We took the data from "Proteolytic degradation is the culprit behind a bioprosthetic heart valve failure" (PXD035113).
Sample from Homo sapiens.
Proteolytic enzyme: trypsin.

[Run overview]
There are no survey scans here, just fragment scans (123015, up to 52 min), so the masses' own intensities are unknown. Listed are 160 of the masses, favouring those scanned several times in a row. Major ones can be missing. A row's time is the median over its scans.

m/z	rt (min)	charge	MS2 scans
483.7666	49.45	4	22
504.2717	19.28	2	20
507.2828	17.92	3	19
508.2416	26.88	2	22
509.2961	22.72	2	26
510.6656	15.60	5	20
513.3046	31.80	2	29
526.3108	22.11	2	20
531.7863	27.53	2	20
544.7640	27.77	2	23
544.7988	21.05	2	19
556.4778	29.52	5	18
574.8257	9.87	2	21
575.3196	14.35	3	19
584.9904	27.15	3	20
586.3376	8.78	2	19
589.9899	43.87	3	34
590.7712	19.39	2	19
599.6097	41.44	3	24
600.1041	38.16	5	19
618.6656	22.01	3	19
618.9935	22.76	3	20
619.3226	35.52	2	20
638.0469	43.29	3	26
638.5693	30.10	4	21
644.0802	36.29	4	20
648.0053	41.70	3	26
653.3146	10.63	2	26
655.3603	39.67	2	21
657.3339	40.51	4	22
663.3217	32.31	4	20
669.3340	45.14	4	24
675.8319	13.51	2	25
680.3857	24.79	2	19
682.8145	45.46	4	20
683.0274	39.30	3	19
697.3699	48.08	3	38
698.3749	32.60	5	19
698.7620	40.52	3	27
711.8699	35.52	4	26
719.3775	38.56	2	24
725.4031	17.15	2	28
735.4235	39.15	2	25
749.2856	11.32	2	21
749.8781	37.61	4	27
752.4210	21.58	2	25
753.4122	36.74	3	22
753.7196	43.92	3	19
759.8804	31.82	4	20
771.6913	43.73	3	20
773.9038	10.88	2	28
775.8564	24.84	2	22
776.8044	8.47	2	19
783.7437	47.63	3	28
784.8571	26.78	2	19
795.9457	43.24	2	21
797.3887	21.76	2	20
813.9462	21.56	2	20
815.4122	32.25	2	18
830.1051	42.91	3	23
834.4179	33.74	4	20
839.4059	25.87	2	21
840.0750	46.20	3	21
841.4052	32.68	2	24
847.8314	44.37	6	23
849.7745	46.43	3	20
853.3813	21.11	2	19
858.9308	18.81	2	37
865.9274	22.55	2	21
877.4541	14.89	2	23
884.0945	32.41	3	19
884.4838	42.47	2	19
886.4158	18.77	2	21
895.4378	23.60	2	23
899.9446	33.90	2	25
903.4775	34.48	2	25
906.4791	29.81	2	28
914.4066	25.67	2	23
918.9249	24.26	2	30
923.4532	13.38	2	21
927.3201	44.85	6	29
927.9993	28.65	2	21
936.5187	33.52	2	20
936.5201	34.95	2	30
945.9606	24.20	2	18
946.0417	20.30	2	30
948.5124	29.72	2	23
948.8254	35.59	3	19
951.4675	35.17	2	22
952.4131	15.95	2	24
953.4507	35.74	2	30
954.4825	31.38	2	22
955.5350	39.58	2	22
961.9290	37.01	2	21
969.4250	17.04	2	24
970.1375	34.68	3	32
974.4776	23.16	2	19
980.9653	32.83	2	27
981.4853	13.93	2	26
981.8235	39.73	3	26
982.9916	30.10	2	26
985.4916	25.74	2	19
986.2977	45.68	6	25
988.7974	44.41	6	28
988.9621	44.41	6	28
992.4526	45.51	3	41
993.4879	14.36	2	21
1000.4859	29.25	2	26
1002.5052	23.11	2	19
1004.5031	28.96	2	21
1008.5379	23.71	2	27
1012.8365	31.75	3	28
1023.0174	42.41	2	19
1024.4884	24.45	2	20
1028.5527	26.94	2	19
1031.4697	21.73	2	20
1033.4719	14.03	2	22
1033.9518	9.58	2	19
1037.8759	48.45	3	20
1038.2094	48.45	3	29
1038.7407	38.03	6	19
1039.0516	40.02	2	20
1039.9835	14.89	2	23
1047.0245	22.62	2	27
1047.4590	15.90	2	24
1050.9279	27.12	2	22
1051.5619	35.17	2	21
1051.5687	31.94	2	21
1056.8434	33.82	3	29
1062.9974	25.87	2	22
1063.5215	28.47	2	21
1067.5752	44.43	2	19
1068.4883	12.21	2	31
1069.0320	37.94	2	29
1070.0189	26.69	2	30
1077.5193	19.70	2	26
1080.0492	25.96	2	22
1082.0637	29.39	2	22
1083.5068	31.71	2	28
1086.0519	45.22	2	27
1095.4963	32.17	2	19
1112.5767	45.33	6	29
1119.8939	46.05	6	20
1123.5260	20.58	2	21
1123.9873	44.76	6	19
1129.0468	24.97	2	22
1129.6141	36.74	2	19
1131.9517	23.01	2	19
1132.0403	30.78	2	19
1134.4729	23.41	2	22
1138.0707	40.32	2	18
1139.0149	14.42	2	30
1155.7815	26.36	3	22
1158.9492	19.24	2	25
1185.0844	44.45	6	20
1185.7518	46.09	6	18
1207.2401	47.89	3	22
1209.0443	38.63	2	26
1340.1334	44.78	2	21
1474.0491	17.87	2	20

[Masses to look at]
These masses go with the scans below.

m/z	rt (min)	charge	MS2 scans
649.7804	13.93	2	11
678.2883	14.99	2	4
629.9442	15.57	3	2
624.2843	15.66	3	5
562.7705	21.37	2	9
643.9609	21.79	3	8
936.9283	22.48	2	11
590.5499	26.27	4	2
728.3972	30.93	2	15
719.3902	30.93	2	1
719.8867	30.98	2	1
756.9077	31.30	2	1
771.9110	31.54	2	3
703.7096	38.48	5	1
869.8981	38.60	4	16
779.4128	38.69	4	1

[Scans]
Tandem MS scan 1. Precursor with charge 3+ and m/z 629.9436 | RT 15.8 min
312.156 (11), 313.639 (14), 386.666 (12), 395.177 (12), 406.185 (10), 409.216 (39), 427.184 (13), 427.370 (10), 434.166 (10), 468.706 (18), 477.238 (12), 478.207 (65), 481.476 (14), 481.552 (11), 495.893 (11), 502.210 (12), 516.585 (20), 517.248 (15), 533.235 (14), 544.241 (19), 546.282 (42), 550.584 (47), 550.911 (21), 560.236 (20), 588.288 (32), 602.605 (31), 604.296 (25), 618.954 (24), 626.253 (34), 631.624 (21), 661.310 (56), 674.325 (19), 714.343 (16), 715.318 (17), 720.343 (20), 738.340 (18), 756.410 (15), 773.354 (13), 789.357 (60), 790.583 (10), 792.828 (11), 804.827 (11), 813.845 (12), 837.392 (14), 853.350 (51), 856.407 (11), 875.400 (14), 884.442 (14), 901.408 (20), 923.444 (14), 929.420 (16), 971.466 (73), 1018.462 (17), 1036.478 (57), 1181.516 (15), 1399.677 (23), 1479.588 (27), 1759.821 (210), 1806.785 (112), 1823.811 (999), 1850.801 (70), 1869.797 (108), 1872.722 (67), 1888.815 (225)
Matched peaks: 386.666 is y6-NH3++ | 409.216 is y3 | 427.184 is b7++ | 468.706 is y7++ | 478.207 is b4 | 546.282 is y4 | 661.310 is y5 | 674.325 is b6-CH4SO | 738.340 is b6 | 789.357 is y6 | 804.827 is b13-H2O++ | 813.845 is b13++ | 853.350 is b7 | 1018.462 is y8-NH3 | 1479.588 is b12
Putative IDs:
  [Gln->pyro-Glu]-QQTHM[Oxidation]LDVM[Oxidation]QDHFSR - fairly confident

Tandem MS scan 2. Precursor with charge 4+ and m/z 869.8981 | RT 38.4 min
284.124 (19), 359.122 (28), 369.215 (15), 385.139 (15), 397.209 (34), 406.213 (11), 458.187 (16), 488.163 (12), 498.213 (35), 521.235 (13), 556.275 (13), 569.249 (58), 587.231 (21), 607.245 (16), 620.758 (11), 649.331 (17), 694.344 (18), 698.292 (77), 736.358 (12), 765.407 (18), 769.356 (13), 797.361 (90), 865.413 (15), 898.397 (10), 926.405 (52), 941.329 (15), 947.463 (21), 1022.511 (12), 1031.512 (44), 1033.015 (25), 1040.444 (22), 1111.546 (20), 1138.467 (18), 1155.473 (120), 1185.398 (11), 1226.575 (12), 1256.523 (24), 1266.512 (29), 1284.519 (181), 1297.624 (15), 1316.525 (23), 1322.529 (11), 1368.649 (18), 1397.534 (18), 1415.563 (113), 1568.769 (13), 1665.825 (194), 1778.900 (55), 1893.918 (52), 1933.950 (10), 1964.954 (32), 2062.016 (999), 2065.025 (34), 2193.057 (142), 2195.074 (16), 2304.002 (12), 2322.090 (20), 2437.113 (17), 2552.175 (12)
Matched peaks: 284.124 is int PAD | 359.122 is int END | 369.215 is int PSLA | 397.209 is int PADL | 406.213 is y3 | 458.187 is int VEND | 488.163 is int ENDE | 498.213 is b4 | 521.235 is y4 | 556.275 is y9++ | 569.249 is b5 | 649.331 is y5 | 698.292 is b6 | 736.358 is y6 | 797.361 is b7 | 865.413 is y7 | 926.405 is b8 | 947.463 is y17++ | 1022.511 is y19-H2O++ | 1031.512 is y19++ | 1040.444 is b9 | 1111.546 is y9 | 1155.473 is b10 | 1226.575 is y10 | 1256.523 is a11 | 1266.512 is b11-H2O | 1284.519 is b11 | 1297.624 is y11 | 1368.649 is y12 | 1397.534 is b12-H2O | 1415.563 is b12 | 1568.769 is y14 | 1665.825 is y15 | 1778.900 is y16 | 1893.918 is y17 | 1964.954 is y18 | 2062.016 is y19 | 2193.057 is y20 | 2322.090 is y21 | 2437.113 is y22
Putative IDs:
  SHC[Carbamidomethyl]IAEVENDEMPADLPSLAADFVESKDVC[Carbamidomethyl]K - confident

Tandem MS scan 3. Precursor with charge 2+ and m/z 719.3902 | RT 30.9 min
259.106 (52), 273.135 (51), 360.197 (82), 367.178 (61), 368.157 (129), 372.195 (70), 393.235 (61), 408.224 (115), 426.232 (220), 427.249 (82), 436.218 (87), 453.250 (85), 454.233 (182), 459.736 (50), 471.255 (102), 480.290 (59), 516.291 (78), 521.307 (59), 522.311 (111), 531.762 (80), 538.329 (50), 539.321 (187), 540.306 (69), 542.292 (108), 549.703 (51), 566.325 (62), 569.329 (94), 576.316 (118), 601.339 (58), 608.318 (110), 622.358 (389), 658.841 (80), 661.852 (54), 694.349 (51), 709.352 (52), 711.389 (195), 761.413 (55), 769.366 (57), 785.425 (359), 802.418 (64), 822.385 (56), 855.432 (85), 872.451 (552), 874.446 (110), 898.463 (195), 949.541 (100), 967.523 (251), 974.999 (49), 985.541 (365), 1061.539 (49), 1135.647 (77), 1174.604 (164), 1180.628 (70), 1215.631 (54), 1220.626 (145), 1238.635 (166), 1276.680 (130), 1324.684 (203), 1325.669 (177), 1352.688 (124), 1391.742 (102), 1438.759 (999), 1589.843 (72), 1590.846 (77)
Matched peaks: 436.218 is b5-NH3 | 453.250 is b5 | 521.307 is y4 | 566.325 is b6 | 622.358 is y5 | 785.425 is y6 | 855.432 is y7-NH3 | 872.451 is y7 | 967.523 is y8-H2O | 985.541 is y8 | 1174.604 is b11-H2O | 1180.628 is y10-H2O | 1238.635 is y11-NH3 | 1324.684 is y12
Putative IDs:
  LS[Dehydrated]GNVLSYTFQVK - leaning

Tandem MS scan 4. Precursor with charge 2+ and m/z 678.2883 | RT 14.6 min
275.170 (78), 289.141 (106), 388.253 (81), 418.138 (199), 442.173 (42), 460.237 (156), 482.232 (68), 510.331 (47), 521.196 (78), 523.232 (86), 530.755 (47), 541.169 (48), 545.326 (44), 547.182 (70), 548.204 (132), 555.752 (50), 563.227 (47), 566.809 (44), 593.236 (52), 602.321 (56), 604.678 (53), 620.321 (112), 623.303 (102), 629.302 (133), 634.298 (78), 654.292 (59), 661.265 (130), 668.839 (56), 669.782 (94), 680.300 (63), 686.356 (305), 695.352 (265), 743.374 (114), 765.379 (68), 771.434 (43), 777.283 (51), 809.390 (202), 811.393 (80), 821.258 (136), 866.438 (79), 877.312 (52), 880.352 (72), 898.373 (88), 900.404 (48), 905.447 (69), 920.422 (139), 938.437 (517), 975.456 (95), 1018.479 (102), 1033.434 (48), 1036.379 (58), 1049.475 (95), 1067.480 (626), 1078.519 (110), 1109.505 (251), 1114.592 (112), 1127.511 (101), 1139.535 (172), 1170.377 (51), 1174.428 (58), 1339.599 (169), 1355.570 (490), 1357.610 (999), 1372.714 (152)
Matched peaks: 275.170 is y2 | 388.253 is y3 | 418.138 is b3 | 547.182 is b4 | 669.782 is prec-NH3++ | 695.352 is y5 | 809.390 is y6 | 821.258 is b6 | 920.422 is y7-H2O | 938.437 is y7 | 1049.475 is y8-H2O | 1067.480 is y8 | 1355.570 is prec
Putative IDs:
  [Carbamidomethyl]-C[Carbamidomethyl]AEENC[Carbamidomethyl]FIQK - leaning

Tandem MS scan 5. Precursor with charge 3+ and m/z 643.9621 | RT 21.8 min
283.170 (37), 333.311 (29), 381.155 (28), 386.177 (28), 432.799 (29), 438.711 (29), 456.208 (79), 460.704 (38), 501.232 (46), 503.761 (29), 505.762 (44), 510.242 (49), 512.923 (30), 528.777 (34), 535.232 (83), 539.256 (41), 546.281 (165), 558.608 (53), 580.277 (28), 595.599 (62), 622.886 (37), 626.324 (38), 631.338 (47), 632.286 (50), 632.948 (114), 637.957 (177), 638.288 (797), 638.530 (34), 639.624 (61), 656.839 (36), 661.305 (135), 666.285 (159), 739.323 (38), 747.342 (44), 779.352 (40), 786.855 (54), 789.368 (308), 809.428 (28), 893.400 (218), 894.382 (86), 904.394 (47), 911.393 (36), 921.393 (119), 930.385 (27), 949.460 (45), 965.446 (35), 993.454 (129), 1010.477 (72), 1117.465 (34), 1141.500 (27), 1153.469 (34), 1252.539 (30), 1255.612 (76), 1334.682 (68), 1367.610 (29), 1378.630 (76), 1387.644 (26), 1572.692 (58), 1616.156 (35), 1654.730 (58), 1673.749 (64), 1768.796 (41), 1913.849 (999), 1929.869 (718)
Relative to scan 1, the neutral mass is about 42.06 Da heavier. The peaks in common include scan 1's y4, y5 and y6.
Matched peaks: 386.177 is y6-H2O++ | 456.208 is b7++ | 460.704 is y7++ | 501.232 is y8-H2O++ | 510.242 is y8++ | 535.232 is b4-NH3 | 546.281 is y4 | 637.957 is prec-H2O+++ | 638.288 is prec-NH3+++ | 661.305 is y5 | 779.352 is b6-NH3 | 786.855 is y12++ | 789.368 is y6 | 893.400 is b7-H2O | 894.382 is b7-NH3 | 911.393 is b7 | 993.454 is b8-NH3 | 1010.477 is b8 | 1117.465 is y9-NH3 | 1141.500 is b9 | 1252.539 is b10-NH3 | 1378.630 is y11 | 1572.692 is y12 | 1673.749 is y13 | 1929.869 is prec
Putative IDs:
  QQTH[Carbamidomethyl]MLDVMQDHFSR - fairly confident

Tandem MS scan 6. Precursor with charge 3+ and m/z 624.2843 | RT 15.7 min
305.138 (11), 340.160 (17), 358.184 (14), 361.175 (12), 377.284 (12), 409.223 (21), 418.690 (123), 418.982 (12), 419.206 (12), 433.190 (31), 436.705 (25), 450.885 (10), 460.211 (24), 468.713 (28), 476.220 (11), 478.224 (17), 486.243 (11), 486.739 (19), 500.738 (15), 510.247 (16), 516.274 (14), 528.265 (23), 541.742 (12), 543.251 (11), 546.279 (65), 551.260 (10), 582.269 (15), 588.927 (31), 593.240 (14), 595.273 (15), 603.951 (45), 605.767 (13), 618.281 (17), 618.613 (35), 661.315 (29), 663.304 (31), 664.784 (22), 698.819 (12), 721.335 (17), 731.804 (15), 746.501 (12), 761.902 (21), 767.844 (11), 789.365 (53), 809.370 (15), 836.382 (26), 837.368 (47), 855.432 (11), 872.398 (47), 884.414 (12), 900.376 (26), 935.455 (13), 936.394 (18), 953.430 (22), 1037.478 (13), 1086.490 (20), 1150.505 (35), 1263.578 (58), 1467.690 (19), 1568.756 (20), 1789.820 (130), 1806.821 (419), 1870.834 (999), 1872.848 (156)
Against scan 1, this peptide measures about 16.98 Da lighter. The peaks in common include that scan's y3, y4, y5 and y6. Shifted by that mass, divided by the ion's charge: that scan's b7 to 836.382, b7++ to 418.690.
Matched peaks: 340.160 is b3 | 361.175 is b6++ | 409.223 is y3 | 418.690 is b7++ | 528.265 is y4-H2O | 541.742 is b9++ | 546.279 is y4 | 605.767 is b10++ | 618.281 is prec-H2O+++ | 618.613 is prec-NH3+++ | 661.315 is y5 | 721.335 is b6 | 731.804 is b12++ | 789.365 is y6 | 836.382 is b7 | 872.398 is y7-CH4SO | 935.455 is b8 | 936.394 is y7 | 1086.490 is y9-CH4SO | 1150.505 is y9 | 1263.578 is y10 | 1467.690 is y12-CH4SO | 1870.834 is prec
Putative IDs:
  QQT[Dehydrated]HMLDVM[Oxidation]QDHFSR - leaning

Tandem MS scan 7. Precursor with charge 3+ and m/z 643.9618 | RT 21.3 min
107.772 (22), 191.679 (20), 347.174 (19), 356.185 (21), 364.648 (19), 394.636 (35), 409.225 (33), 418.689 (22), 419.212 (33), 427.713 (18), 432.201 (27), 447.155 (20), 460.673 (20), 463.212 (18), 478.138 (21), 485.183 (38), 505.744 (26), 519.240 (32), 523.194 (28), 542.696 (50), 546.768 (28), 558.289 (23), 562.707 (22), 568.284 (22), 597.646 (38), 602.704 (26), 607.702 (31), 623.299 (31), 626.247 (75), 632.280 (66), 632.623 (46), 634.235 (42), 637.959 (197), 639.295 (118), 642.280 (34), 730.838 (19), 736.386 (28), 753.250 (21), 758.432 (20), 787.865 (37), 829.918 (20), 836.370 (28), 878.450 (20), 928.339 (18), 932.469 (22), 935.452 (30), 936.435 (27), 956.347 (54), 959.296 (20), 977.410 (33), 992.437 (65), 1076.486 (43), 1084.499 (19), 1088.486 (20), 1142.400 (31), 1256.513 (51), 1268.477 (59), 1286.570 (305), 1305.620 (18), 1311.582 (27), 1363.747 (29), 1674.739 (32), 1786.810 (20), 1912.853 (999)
Matched peaks: 409.225 is y3 | 418.689 is b7-H2O++ | 637.959 is prec-H2O+++ | 836.370 is b7-H2O | 935.452 is b8-H2O | 936.435 is b8-NH3 | 977.410 is y7 | 1076.486 is y8 | 1084.499 is b9 | 1286.570 is y10-H2O
Putative IDs:
  QQTHMLDVMQDH[Carbamidomethyl]FSR - doubtful
  QQTHMLDVMQD[Carbamidomethyl]HFSR - doubtful
The doubt is over which residue is modified.

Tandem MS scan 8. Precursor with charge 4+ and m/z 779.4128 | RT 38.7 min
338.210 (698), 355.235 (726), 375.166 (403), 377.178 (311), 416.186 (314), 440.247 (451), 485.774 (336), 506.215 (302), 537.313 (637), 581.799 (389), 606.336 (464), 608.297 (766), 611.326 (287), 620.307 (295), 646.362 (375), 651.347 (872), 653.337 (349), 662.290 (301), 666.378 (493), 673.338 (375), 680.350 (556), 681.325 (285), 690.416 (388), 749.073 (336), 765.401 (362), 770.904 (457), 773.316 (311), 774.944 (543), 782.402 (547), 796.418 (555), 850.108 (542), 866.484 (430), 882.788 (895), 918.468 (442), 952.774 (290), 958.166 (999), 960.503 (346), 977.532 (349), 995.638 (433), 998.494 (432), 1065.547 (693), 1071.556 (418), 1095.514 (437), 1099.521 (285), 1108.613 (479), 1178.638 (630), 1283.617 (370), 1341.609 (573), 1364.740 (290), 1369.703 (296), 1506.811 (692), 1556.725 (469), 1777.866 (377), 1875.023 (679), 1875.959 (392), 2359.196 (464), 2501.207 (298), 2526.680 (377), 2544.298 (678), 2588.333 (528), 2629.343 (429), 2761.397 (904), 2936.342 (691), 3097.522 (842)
Matched peaks: 338.210 is b3-NH3 | 355.235 is b3 | 646.362 is y10++ | 749.073 is y19+++ | 918.468 is y7 | 960.503 is b18-NH3++ | 1065.547 is y8 | 1108.613 is b10-NH3 | 1178.638 is y9 | 1875.023 is y16 | 2629.343 is y23-H2O
Putative IDs:
  QLLLTADDRVN[Deamidated]PC[Carbamidomethyl]IGGVILFHETLYQK - doubtful
  Q[Deamidated]LLLTADDRVNPC[Carbamidomethyl]IGGVILFHETLYQK - doubtful
The doubt is over which residue is modified.

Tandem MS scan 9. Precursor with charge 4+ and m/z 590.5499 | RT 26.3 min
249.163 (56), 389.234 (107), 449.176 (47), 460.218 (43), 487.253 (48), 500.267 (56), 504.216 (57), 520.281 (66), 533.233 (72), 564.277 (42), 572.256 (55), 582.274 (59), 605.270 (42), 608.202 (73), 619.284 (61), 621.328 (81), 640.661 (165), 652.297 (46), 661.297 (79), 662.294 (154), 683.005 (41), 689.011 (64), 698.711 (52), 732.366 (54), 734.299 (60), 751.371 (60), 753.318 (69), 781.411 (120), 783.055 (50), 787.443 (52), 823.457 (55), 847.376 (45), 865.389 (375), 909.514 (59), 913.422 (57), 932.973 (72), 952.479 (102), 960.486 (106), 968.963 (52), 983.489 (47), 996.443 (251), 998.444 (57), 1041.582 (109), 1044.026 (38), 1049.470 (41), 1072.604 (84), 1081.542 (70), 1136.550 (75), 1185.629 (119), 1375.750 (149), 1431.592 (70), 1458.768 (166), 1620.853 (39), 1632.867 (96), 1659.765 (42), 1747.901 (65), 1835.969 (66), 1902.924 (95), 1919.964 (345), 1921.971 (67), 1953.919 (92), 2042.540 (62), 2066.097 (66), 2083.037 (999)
Matched peaks: 249.163 is a2 | 640.661 is y15+++ | 781.411 is y6 | 909.514 is y7 | 960.486 is y15++ | 1375.750 is y10 | 1632.867 is y12 | 1747.901 is y13 | 1902.924 is y15-NH3 | 1919.964 is y15 | 2083.037 is y16
Putative IDs:
  LYYGDDEKYFRKPYNFLK - fairly confident

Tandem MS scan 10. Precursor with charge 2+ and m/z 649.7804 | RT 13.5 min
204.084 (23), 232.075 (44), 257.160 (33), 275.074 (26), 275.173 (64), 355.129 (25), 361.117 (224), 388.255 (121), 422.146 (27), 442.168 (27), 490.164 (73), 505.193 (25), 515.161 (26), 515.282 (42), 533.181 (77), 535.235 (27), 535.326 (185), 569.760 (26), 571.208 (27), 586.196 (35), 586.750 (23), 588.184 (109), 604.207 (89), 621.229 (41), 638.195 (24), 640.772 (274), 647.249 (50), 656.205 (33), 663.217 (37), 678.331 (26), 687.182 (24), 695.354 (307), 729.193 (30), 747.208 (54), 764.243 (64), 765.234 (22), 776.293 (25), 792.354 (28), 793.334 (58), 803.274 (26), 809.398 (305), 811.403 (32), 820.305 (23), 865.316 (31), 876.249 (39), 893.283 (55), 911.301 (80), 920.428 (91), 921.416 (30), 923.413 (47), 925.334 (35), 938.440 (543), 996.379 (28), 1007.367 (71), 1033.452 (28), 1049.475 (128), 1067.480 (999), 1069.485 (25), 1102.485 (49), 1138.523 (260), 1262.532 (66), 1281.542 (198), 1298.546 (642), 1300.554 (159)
Matched peaks: 204.084 is a2 | 232.075 is b2 | 257.160 is y2-H2O | 275.173 is y2 | 361.117 is b3 | 388.255 is y3 | 422.146 is int NC[Carbamidomethyl]F | 490.164 is b4 | 535.235 is int NC[Carbamidomethyl]FI | 535.326 is y4 | 569.760 is y9++ | 586.196 is b5-H2O | 604.207 is b5 | 640.772 is prec-H2O++ | 678.331 is y5-NH3 | 695.354 is y5 | 747.208 is b6-NH3 | 764.243 is b6 | 809.398 is y6 | 893.283 is b7-H2O | 911.301 is b7 | 920.428 is y7-H2O | 921.416 is y7-NH3 | 938.440 is y7 | 1007.367 is b8-NH3 | 1049.475 is y8-H2O | 1067.480 is y8 | 1138.523 is y9 | 1298.546 is prec
Putative IDs:
  C[Carbamidomethyl]AEENC[Carbamidomethyl]FIQK - confident

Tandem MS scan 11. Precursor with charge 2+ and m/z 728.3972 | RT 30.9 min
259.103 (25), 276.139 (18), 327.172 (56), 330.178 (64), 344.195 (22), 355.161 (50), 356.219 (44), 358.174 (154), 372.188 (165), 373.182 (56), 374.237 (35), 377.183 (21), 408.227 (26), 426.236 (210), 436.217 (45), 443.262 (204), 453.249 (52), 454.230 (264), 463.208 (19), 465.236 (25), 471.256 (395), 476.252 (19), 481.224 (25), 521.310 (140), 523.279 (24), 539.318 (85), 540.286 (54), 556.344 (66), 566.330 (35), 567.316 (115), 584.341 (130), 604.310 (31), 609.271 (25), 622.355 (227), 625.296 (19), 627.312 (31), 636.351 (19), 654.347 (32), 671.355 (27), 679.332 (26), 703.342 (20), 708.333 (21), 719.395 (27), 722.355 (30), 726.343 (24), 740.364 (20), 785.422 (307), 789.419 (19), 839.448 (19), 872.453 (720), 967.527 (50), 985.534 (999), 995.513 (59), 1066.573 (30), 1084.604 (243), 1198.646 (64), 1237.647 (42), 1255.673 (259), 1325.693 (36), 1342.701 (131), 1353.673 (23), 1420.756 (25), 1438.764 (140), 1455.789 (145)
Matched peaks: 259.103 is int SGN | 344.195 is a4 | 355.161 is b4-NH3 | 358.174 is int SGNV | 372.188 is b4 | 374.237 is y3 | 377.183 is int TFQ | 443.262 is a5 | 453.249 is b5-H2O | 454.230 is b5-NH3 | 465.236 is int LSYT | 471.256 is b5 | 476.252 is int TFQV | 521.310 is y4 | 556.344 is a6 | 566.330 is b6-H2O | 567.316 is b6-NH3 | 584.341 is b6 | 622.355 is y5 | 654.347 is b7-NH3 | 719.395 is prec-H2O++ | 785.422 is y6 | 872.453 is y7 | 967.527 is y8-H2O | 985.534 is y8 | 1084.604 is y9 | 1198.646 is y10 | 1237.647 is y11-H2O | 1255.673 is y11 | 1342.701 is y12 | 1455.789 is prec
Putative IDs:
  LSGNVLSYTFQVK - confident

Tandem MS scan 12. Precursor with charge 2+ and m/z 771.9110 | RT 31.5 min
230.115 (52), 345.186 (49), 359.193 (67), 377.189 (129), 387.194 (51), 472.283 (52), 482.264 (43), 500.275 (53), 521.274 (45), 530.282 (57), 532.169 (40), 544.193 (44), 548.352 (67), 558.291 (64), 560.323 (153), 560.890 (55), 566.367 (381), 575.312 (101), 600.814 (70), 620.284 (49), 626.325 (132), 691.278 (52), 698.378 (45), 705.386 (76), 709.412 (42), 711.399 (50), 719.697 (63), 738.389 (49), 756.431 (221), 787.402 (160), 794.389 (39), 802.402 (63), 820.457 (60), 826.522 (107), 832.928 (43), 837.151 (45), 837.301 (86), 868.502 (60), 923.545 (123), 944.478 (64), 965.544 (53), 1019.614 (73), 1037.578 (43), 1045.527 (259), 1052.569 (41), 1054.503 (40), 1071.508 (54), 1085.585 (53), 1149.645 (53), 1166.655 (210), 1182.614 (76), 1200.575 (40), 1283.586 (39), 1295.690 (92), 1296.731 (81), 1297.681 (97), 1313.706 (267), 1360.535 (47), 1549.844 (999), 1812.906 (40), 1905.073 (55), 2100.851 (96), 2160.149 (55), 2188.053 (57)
Matched peaks: 230.115 is y2 | 377.189 is y3 | 575.312 is b11-NH3++ | 626.325 is b6-NH3 | 756.431 is b7 | 787.402 is y7 | 1019.614 is b10-H2O | 1149.645 is b11-NH3 | 1166.655 is b11 | 1295.690 is b12-H2O | 1313.706 is b12
Putative IDs:
  QKISEGLPALEFPN - tentative

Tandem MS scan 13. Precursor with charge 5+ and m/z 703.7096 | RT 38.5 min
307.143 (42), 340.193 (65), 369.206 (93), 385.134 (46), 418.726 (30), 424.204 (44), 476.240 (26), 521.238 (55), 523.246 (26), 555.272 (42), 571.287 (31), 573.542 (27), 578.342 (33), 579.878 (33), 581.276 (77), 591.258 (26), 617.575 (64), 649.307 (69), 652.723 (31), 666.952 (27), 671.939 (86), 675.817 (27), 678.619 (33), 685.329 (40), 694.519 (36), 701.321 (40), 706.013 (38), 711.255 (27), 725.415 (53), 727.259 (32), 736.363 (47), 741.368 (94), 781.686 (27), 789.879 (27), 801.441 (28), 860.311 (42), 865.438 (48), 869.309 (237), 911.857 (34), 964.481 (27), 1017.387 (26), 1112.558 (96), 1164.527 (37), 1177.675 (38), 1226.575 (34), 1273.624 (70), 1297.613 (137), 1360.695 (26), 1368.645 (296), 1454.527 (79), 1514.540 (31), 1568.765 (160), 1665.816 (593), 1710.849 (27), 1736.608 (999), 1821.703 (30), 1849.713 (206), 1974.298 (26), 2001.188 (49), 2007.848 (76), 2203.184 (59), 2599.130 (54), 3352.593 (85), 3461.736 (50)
Matched peaks: 307.143 is y2 | 385.134 is b3 | 424.204 is y7-H2O++ | 521.238 is y4 | 649.307 is y11++ | 652.723 is b11-H2O++ | 675.817 is y12-H2O++ | 727.259 is b12++ | 736.363 is y6 | 741.368 is y13++ | 860.311 is b15-NH3++ | 964.481 is y8 | 1017.387 is b18++ | 1226.575 is y10 | 1297.613 is y11 | 1368.645 is y12 | 1568.765 is y14 | 1665.816 is y15 | 1736.608 is b15 | 1821.703 is a16 | 1849.713 is b16
Putative IDs:
  SHC[Carbamidomethyl]IAEVENDEMPADLPSLAADFVESKDVC[Carbamidomethyl]K, carrying a calcium ion in place of two protons (+37.947 Da) at an undetermined site - tentative

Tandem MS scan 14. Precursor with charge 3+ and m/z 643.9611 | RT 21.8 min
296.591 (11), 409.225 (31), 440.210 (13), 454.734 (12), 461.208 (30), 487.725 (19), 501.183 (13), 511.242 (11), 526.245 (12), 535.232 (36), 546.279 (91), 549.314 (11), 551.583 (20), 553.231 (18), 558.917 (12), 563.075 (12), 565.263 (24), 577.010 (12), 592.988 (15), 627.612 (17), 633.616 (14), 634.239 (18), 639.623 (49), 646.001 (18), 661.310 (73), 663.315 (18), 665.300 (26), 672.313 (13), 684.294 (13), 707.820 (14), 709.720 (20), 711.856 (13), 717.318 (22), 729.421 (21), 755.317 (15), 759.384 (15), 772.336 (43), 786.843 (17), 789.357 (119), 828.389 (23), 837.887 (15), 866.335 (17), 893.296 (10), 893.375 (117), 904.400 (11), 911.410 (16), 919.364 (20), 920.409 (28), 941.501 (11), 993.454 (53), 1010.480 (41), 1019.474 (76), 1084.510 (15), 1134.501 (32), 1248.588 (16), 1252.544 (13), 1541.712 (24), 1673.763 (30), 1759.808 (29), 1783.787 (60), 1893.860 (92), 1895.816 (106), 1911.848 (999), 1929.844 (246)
Same precursor as scan 5 and at about the same time. The peaks in common include that scan's b7, b8, y4, y5, y6, y12++ and y13.
Matched peaks: 409.225 is y3 | 535.232 is b4-NH3 | 546.279 is y4 | 661.310 is y5 | 684.294 is b11-NH3++ | 772.336 is y6-NH3 | 786.843 is y12++ | 789.357 is y6 | 828.389 is y13-H2O++ | 911.410 is b7 | 920.409 is y7 | 993.454 is b8-NH3 | 1010.480 is b8 | 1019.474 is y8 | 1134.501 is y9 | 1252.544 is b10-NH3 | 1673.763 is y13 | 1783.787 is y14-H2O
Putative IDs:
  QQTH[Carbamidomethyl]MLDVMQDHFSR - tentative
  [Carbamidomethyl]-QQTHMLDVMQDHFSR - doubtful
  QQTHM[Carbamidomethyl]LDVMQDHFSR - doubtful
The doubt is over which residue is modified.

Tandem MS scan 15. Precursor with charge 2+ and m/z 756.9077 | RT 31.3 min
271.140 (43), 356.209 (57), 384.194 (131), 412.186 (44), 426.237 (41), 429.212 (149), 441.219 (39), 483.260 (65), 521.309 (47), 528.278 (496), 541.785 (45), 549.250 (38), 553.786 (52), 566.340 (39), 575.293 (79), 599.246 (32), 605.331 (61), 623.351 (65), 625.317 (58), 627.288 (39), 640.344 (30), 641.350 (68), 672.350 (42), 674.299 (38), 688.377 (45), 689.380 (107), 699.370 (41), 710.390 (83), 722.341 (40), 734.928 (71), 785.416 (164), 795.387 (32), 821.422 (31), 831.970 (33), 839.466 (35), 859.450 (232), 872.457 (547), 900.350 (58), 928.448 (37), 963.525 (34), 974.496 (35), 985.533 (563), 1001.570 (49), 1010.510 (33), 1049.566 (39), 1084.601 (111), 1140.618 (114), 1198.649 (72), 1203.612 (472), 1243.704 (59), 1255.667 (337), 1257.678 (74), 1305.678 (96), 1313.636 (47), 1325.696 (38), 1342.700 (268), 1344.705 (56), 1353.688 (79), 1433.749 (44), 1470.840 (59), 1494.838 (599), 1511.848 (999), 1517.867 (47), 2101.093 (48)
Compared with scan 11, this peptide measures about 57.02 Da heavier. Shared peaks include scan 11's y4, y6, y7, y8, y9, y10, y11 and y12. Moved by the same mass: scan 11's b4 to 429.212, b5 to 528.278.
Matched peaks: 271.140 is int GNV | 412.186 is b4-NH3 | 429.212 is b4 | 521.309 is y4 | 528.278 is b5 | 605.331 is y5-NH3 | 623.351 is b6-H2O | 710.390 is b7-H2O | 785.416 is y6 | 872.457 is y7 | 974.496 is b9-H2O | 985.533 is y8 | 1084.601 is y9 | 1198.649 is y10 | 1255.667 is y11 | 1342.700 is y12
Putative IDs:
  [Carbamidomethyl]-LSGNVLSYTFQVK - fairly confident

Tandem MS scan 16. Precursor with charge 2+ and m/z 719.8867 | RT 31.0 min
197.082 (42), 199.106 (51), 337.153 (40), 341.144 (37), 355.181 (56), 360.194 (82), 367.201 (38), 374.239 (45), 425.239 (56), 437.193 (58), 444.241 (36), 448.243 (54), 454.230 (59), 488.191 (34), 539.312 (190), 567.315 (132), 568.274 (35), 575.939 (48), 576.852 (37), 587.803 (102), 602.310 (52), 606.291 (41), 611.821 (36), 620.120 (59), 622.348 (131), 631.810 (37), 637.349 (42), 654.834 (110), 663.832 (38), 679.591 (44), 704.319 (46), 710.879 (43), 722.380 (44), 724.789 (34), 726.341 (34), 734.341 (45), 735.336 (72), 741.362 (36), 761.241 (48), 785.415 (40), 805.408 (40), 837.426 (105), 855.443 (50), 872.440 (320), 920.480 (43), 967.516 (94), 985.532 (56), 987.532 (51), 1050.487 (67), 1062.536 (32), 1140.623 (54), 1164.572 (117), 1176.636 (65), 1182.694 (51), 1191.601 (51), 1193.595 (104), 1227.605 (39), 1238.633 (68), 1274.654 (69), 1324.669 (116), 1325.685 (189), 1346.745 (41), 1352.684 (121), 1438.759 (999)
Against scan 11, the neutral mass is about 17.02 Da lighter. Recurring here: scan 11's y3, y5, y6, y7 and y8. Moved by the same mass: scan 11's b5 to 454.230, b6 to 567.315, y11 to 1238.633, y12 to 1325.685.
Matched peaks: 337.153 is b4-H2O | 341.144 is int SGN[Ammonia-loss]V | 374.239 is y3 | 454.230 is b5 | 567.315 is b6 | 622.348 is y5 | 654.834 is y12-NH3++ | 710.879 is prec-H2O++ | 785.415 is y6 | 872.440 is y7 | 967.516 is y8-H2O | 985.532 is y8 | 1164.572 is y10-NH3 | 1193.595 is b11 | 1238.633 is y11 | 1274.654 is b12-H2O | 1325.685 is y12 | 1438.759 is prec
Putative IDs:
  LSGN[Ammonia-loss]VLSYTFQVK - leaning

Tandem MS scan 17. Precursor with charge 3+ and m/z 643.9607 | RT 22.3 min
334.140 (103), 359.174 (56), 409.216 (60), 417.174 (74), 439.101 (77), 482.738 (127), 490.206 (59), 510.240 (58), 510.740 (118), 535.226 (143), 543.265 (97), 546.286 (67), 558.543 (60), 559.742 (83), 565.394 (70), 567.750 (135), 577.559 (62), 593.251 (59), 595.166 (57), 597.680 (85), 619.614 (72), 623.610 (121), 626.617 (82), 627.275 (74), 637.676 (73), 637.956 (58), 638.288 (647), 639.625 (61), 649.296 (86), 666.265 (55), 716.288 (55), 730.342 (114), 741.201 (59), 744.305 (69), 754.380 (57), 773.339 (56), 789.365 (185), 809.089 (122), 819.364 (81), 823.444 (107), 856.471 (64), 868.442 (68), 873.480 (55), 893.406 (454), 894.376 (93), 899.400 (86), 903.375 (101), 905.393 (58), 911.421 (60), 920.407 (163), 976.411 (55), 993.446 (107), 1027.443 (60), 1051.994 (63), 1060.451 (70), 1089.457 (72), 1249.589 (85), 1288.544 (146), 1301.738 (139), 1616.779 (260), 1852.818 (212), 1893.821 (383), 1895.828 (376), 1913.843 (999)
Matched peaks: 359.174 is int VMQ | 409.216 is y3 | 510.240 is y8++ | 535.226 is b4-NH3 | 546.286 is y4 | 567.750 is y9++ | 637.956 is prec-H2O+++ | 638.288 is prec-NH3+++ | 666.265 is b5-NH3 | 789.365 is y6 | 893.406 is b7-H2O | 894.376 is b7-NH3 | 903.375 is y7-NH3 | 911.421 is b7 | 920.407 is y7 | 993.446 is b8-NH3
Putative IDs:
  QQTH[Carbamidomethyl]MLDVMQDHFSR - doubtful
  [Carbamidomethyl]-QQTHMLDVMQDHFSR - doubtful
The doubt is over which residue is modified.

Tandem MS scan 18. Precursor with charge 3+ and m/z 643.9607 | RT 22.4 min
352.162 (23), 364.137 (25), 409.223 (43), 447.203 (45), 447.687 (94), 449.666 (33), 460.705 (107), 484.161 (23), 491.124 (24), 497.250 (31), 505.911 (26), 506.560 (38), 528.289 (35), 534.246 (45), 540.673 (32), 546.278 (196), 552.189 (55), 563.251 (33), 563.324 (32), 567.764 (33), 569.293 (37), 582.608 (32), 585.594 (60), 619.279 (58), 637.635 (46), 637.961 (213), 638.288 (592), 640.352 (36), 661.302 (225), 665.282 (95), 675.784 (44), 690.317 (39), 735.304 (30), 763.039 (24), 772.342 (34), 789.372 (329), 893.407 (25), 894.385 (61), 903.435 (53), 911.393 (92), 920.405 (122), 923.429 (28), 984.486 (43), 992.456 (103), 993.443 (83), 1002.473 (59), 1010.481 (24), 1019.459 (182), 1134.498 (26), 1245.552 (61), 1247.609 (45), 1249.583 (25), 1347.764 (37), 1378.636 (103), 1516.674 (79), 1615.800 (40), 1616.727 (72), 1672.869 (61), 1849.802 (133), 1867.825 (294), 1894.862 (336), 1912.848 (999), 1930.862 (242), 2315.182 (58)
The same precursor as scan 5. A modification may sit on another residue here, which would move the fragments between the two sites. The peaks in common include scan 5's b7, b8, y4, y5, y6, y7++ and y11.
Matched peaks: 409.223 is y3 | 447.203 is b7-H2O++ | 447.687 is b7-NH3++ | 460.705 is y7++ | 534.246 is b4-H2O | 546.278 is y4 | 567.764 is y9++ | 637.961 is prec-H2O+++ | 638.288 is prec-NH3+++ | 661.302 is y5 | 665.282 is b5-H2O | 772.342 is y6-NH3 | 789.372 is y6 | 893.407 is b7-H2O | 894.385 is b7-NH3 | 911.393 is b7 | 920.405 is y7 | 992.456 is b8-H2O | 993.443 is b8-NH3 | 1010.481 is b8 | 1019.459 is y8 | 1134.498 is y9 | 1378.636 is y11 | 1616.727 is y13
Putative IDs:
  [Carbamidomethyl]-QQTHMLDVMQDHFSR - tentative
  QQTH[Carbamidomethyl]MLDVMQDHFSR - doubtful
The doubt is over which residue is modified.

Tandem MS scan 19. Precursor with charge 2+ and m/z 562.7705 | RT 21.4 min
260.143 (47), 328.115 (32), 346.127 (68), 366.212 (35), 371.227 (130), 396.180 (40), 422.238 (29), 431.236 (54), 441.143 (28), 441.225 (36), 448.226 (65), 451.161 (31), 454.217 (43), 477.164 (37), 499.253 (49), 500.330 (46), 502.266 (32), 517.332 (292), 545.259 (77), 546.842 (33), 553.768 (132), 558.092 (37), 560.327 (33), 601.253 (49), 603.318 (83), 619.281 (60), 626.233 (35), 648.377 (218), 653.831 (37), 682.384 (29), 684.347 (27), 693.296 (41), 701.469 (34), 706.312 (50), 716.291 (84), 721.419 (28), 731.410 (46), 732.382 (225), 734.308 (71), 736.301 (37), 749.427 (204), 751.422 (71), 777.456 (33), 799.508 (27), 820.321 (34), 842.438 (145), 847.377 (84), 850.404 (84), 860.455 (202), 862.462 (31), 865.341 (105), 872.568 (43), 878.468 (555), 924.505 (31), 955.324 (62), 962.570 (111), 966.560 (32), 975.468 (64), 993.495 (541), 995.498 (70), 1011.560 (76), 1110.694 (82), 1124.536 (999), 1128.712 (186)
Matched peaks: 260.143 is int MK | 328.115 is int DET-H2O | 346.127 is int DET | 366.212 is y6-H2O++ | 371.227 is y3-H2O | 477.164 is b4 | 517.332 is y4 | 553.768 is prec-H2O++ | 648.377 is y5 | 731.410 is y6-H2O | 736.301 is b6 | 749.427 is y6 | 860.455 is y7-H2O | 865.341 is b7 | 878.468 is y7 | 975.468 is y8-H2O | 993.495 is y8 | 1124.536 is prec
Putative IDs:
  MDETMKELK - confident

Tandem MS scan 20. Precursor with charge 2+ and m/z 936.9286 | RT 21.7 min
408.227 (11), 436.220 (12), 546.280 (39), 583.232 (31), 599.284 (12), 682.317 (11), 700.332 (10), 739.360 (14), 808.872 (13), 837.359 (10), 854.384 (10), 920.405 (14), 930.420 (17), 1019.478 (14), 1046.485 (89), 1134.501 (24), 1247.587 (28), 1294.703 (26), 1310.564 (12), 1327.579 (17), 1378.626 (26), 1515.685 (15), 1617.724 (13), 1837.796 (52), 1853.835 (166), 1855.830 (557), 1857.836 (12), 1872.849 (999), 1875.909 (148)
Against scan 5, this peptide measures about 57.02 Da lighter. Shared peaks include that scan's y4 and y11. Shifted by that mass: scan 5's b7 to 854.384, y12 to 1515.685.
Matched peaks: 546.280 is y4 | 739.360 is b6 | 808.872 is y13++ | 837.359 is b7-NH3 | 854.384 is b7 | 920.405 is y7 | 1019.478 is y8 | 1134.501 is y9 | 1247.587 is y10 | 1310.564 is b11-NH3 | 1327.579 is b11 | 1378.626 is y11 | 1515.685 is y12 | 1872.849 is prec
Putative IDs:
  QQTHMLDVMQDHFSR - fairly confident

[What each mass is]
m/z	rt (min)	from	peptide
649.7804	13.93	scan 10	C[Carbamidomethyl]AEENC[Carbamidomethyl]FIQK
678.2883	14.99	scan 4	[Carbamidomethyl]-C[Carbamidomethyl]AEENC[Carbamidomethyl]FIQK (uncertain)
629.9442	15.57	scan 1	[Gln->pyro-Glu]-QQTHM[Oxidation]LDVM[Oxidation]QDHFSR
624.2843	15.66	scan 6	QQT[Dehydrated]HMLDVM[Oxidation]QDHFSR (uncertain)
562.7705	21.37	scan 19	MDETMKELK
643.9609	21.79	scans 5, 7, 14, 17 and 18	QQTH[Carbamidomethyl]MLDVMQDHFSR
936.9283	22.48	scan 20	QQTHMLDVMQDHFSR
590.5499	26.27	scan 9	LYYGDDEKYFRKPYNFLK
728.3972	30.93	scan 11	LSGNVLSYTFQVK
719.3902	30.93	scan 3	LS[Dehydrated]GNVLSYTFQVK (uncertain)
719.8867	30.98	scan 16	LSGN[Ammonia-loss]VLSYTFQVK (uncertain)
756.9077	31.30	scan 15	[Carbamidomethyl]-LSGNVLSYTFQVK
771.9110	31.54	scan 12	QKISEGLPALEFPN (uncertain)
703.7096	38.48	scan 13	SHC[Carbamidomethyl]IAEVENDEMPADLPSLAADFVESKDVC[Carbamidomethyl]K + a calcium ion in place of two protons (+37.947 Da) (site open) (only a guess)
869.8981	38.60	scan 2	SHC[Carbamidomethyl]IAEVENDEMPADLPSLAADFVESKDVC[Carbamidomethyl]K
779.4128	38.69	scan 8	QLLLTADDRVN[Deamidated]PC[Carbamidomethyl]IGGVILFHETLYQK (only a guess)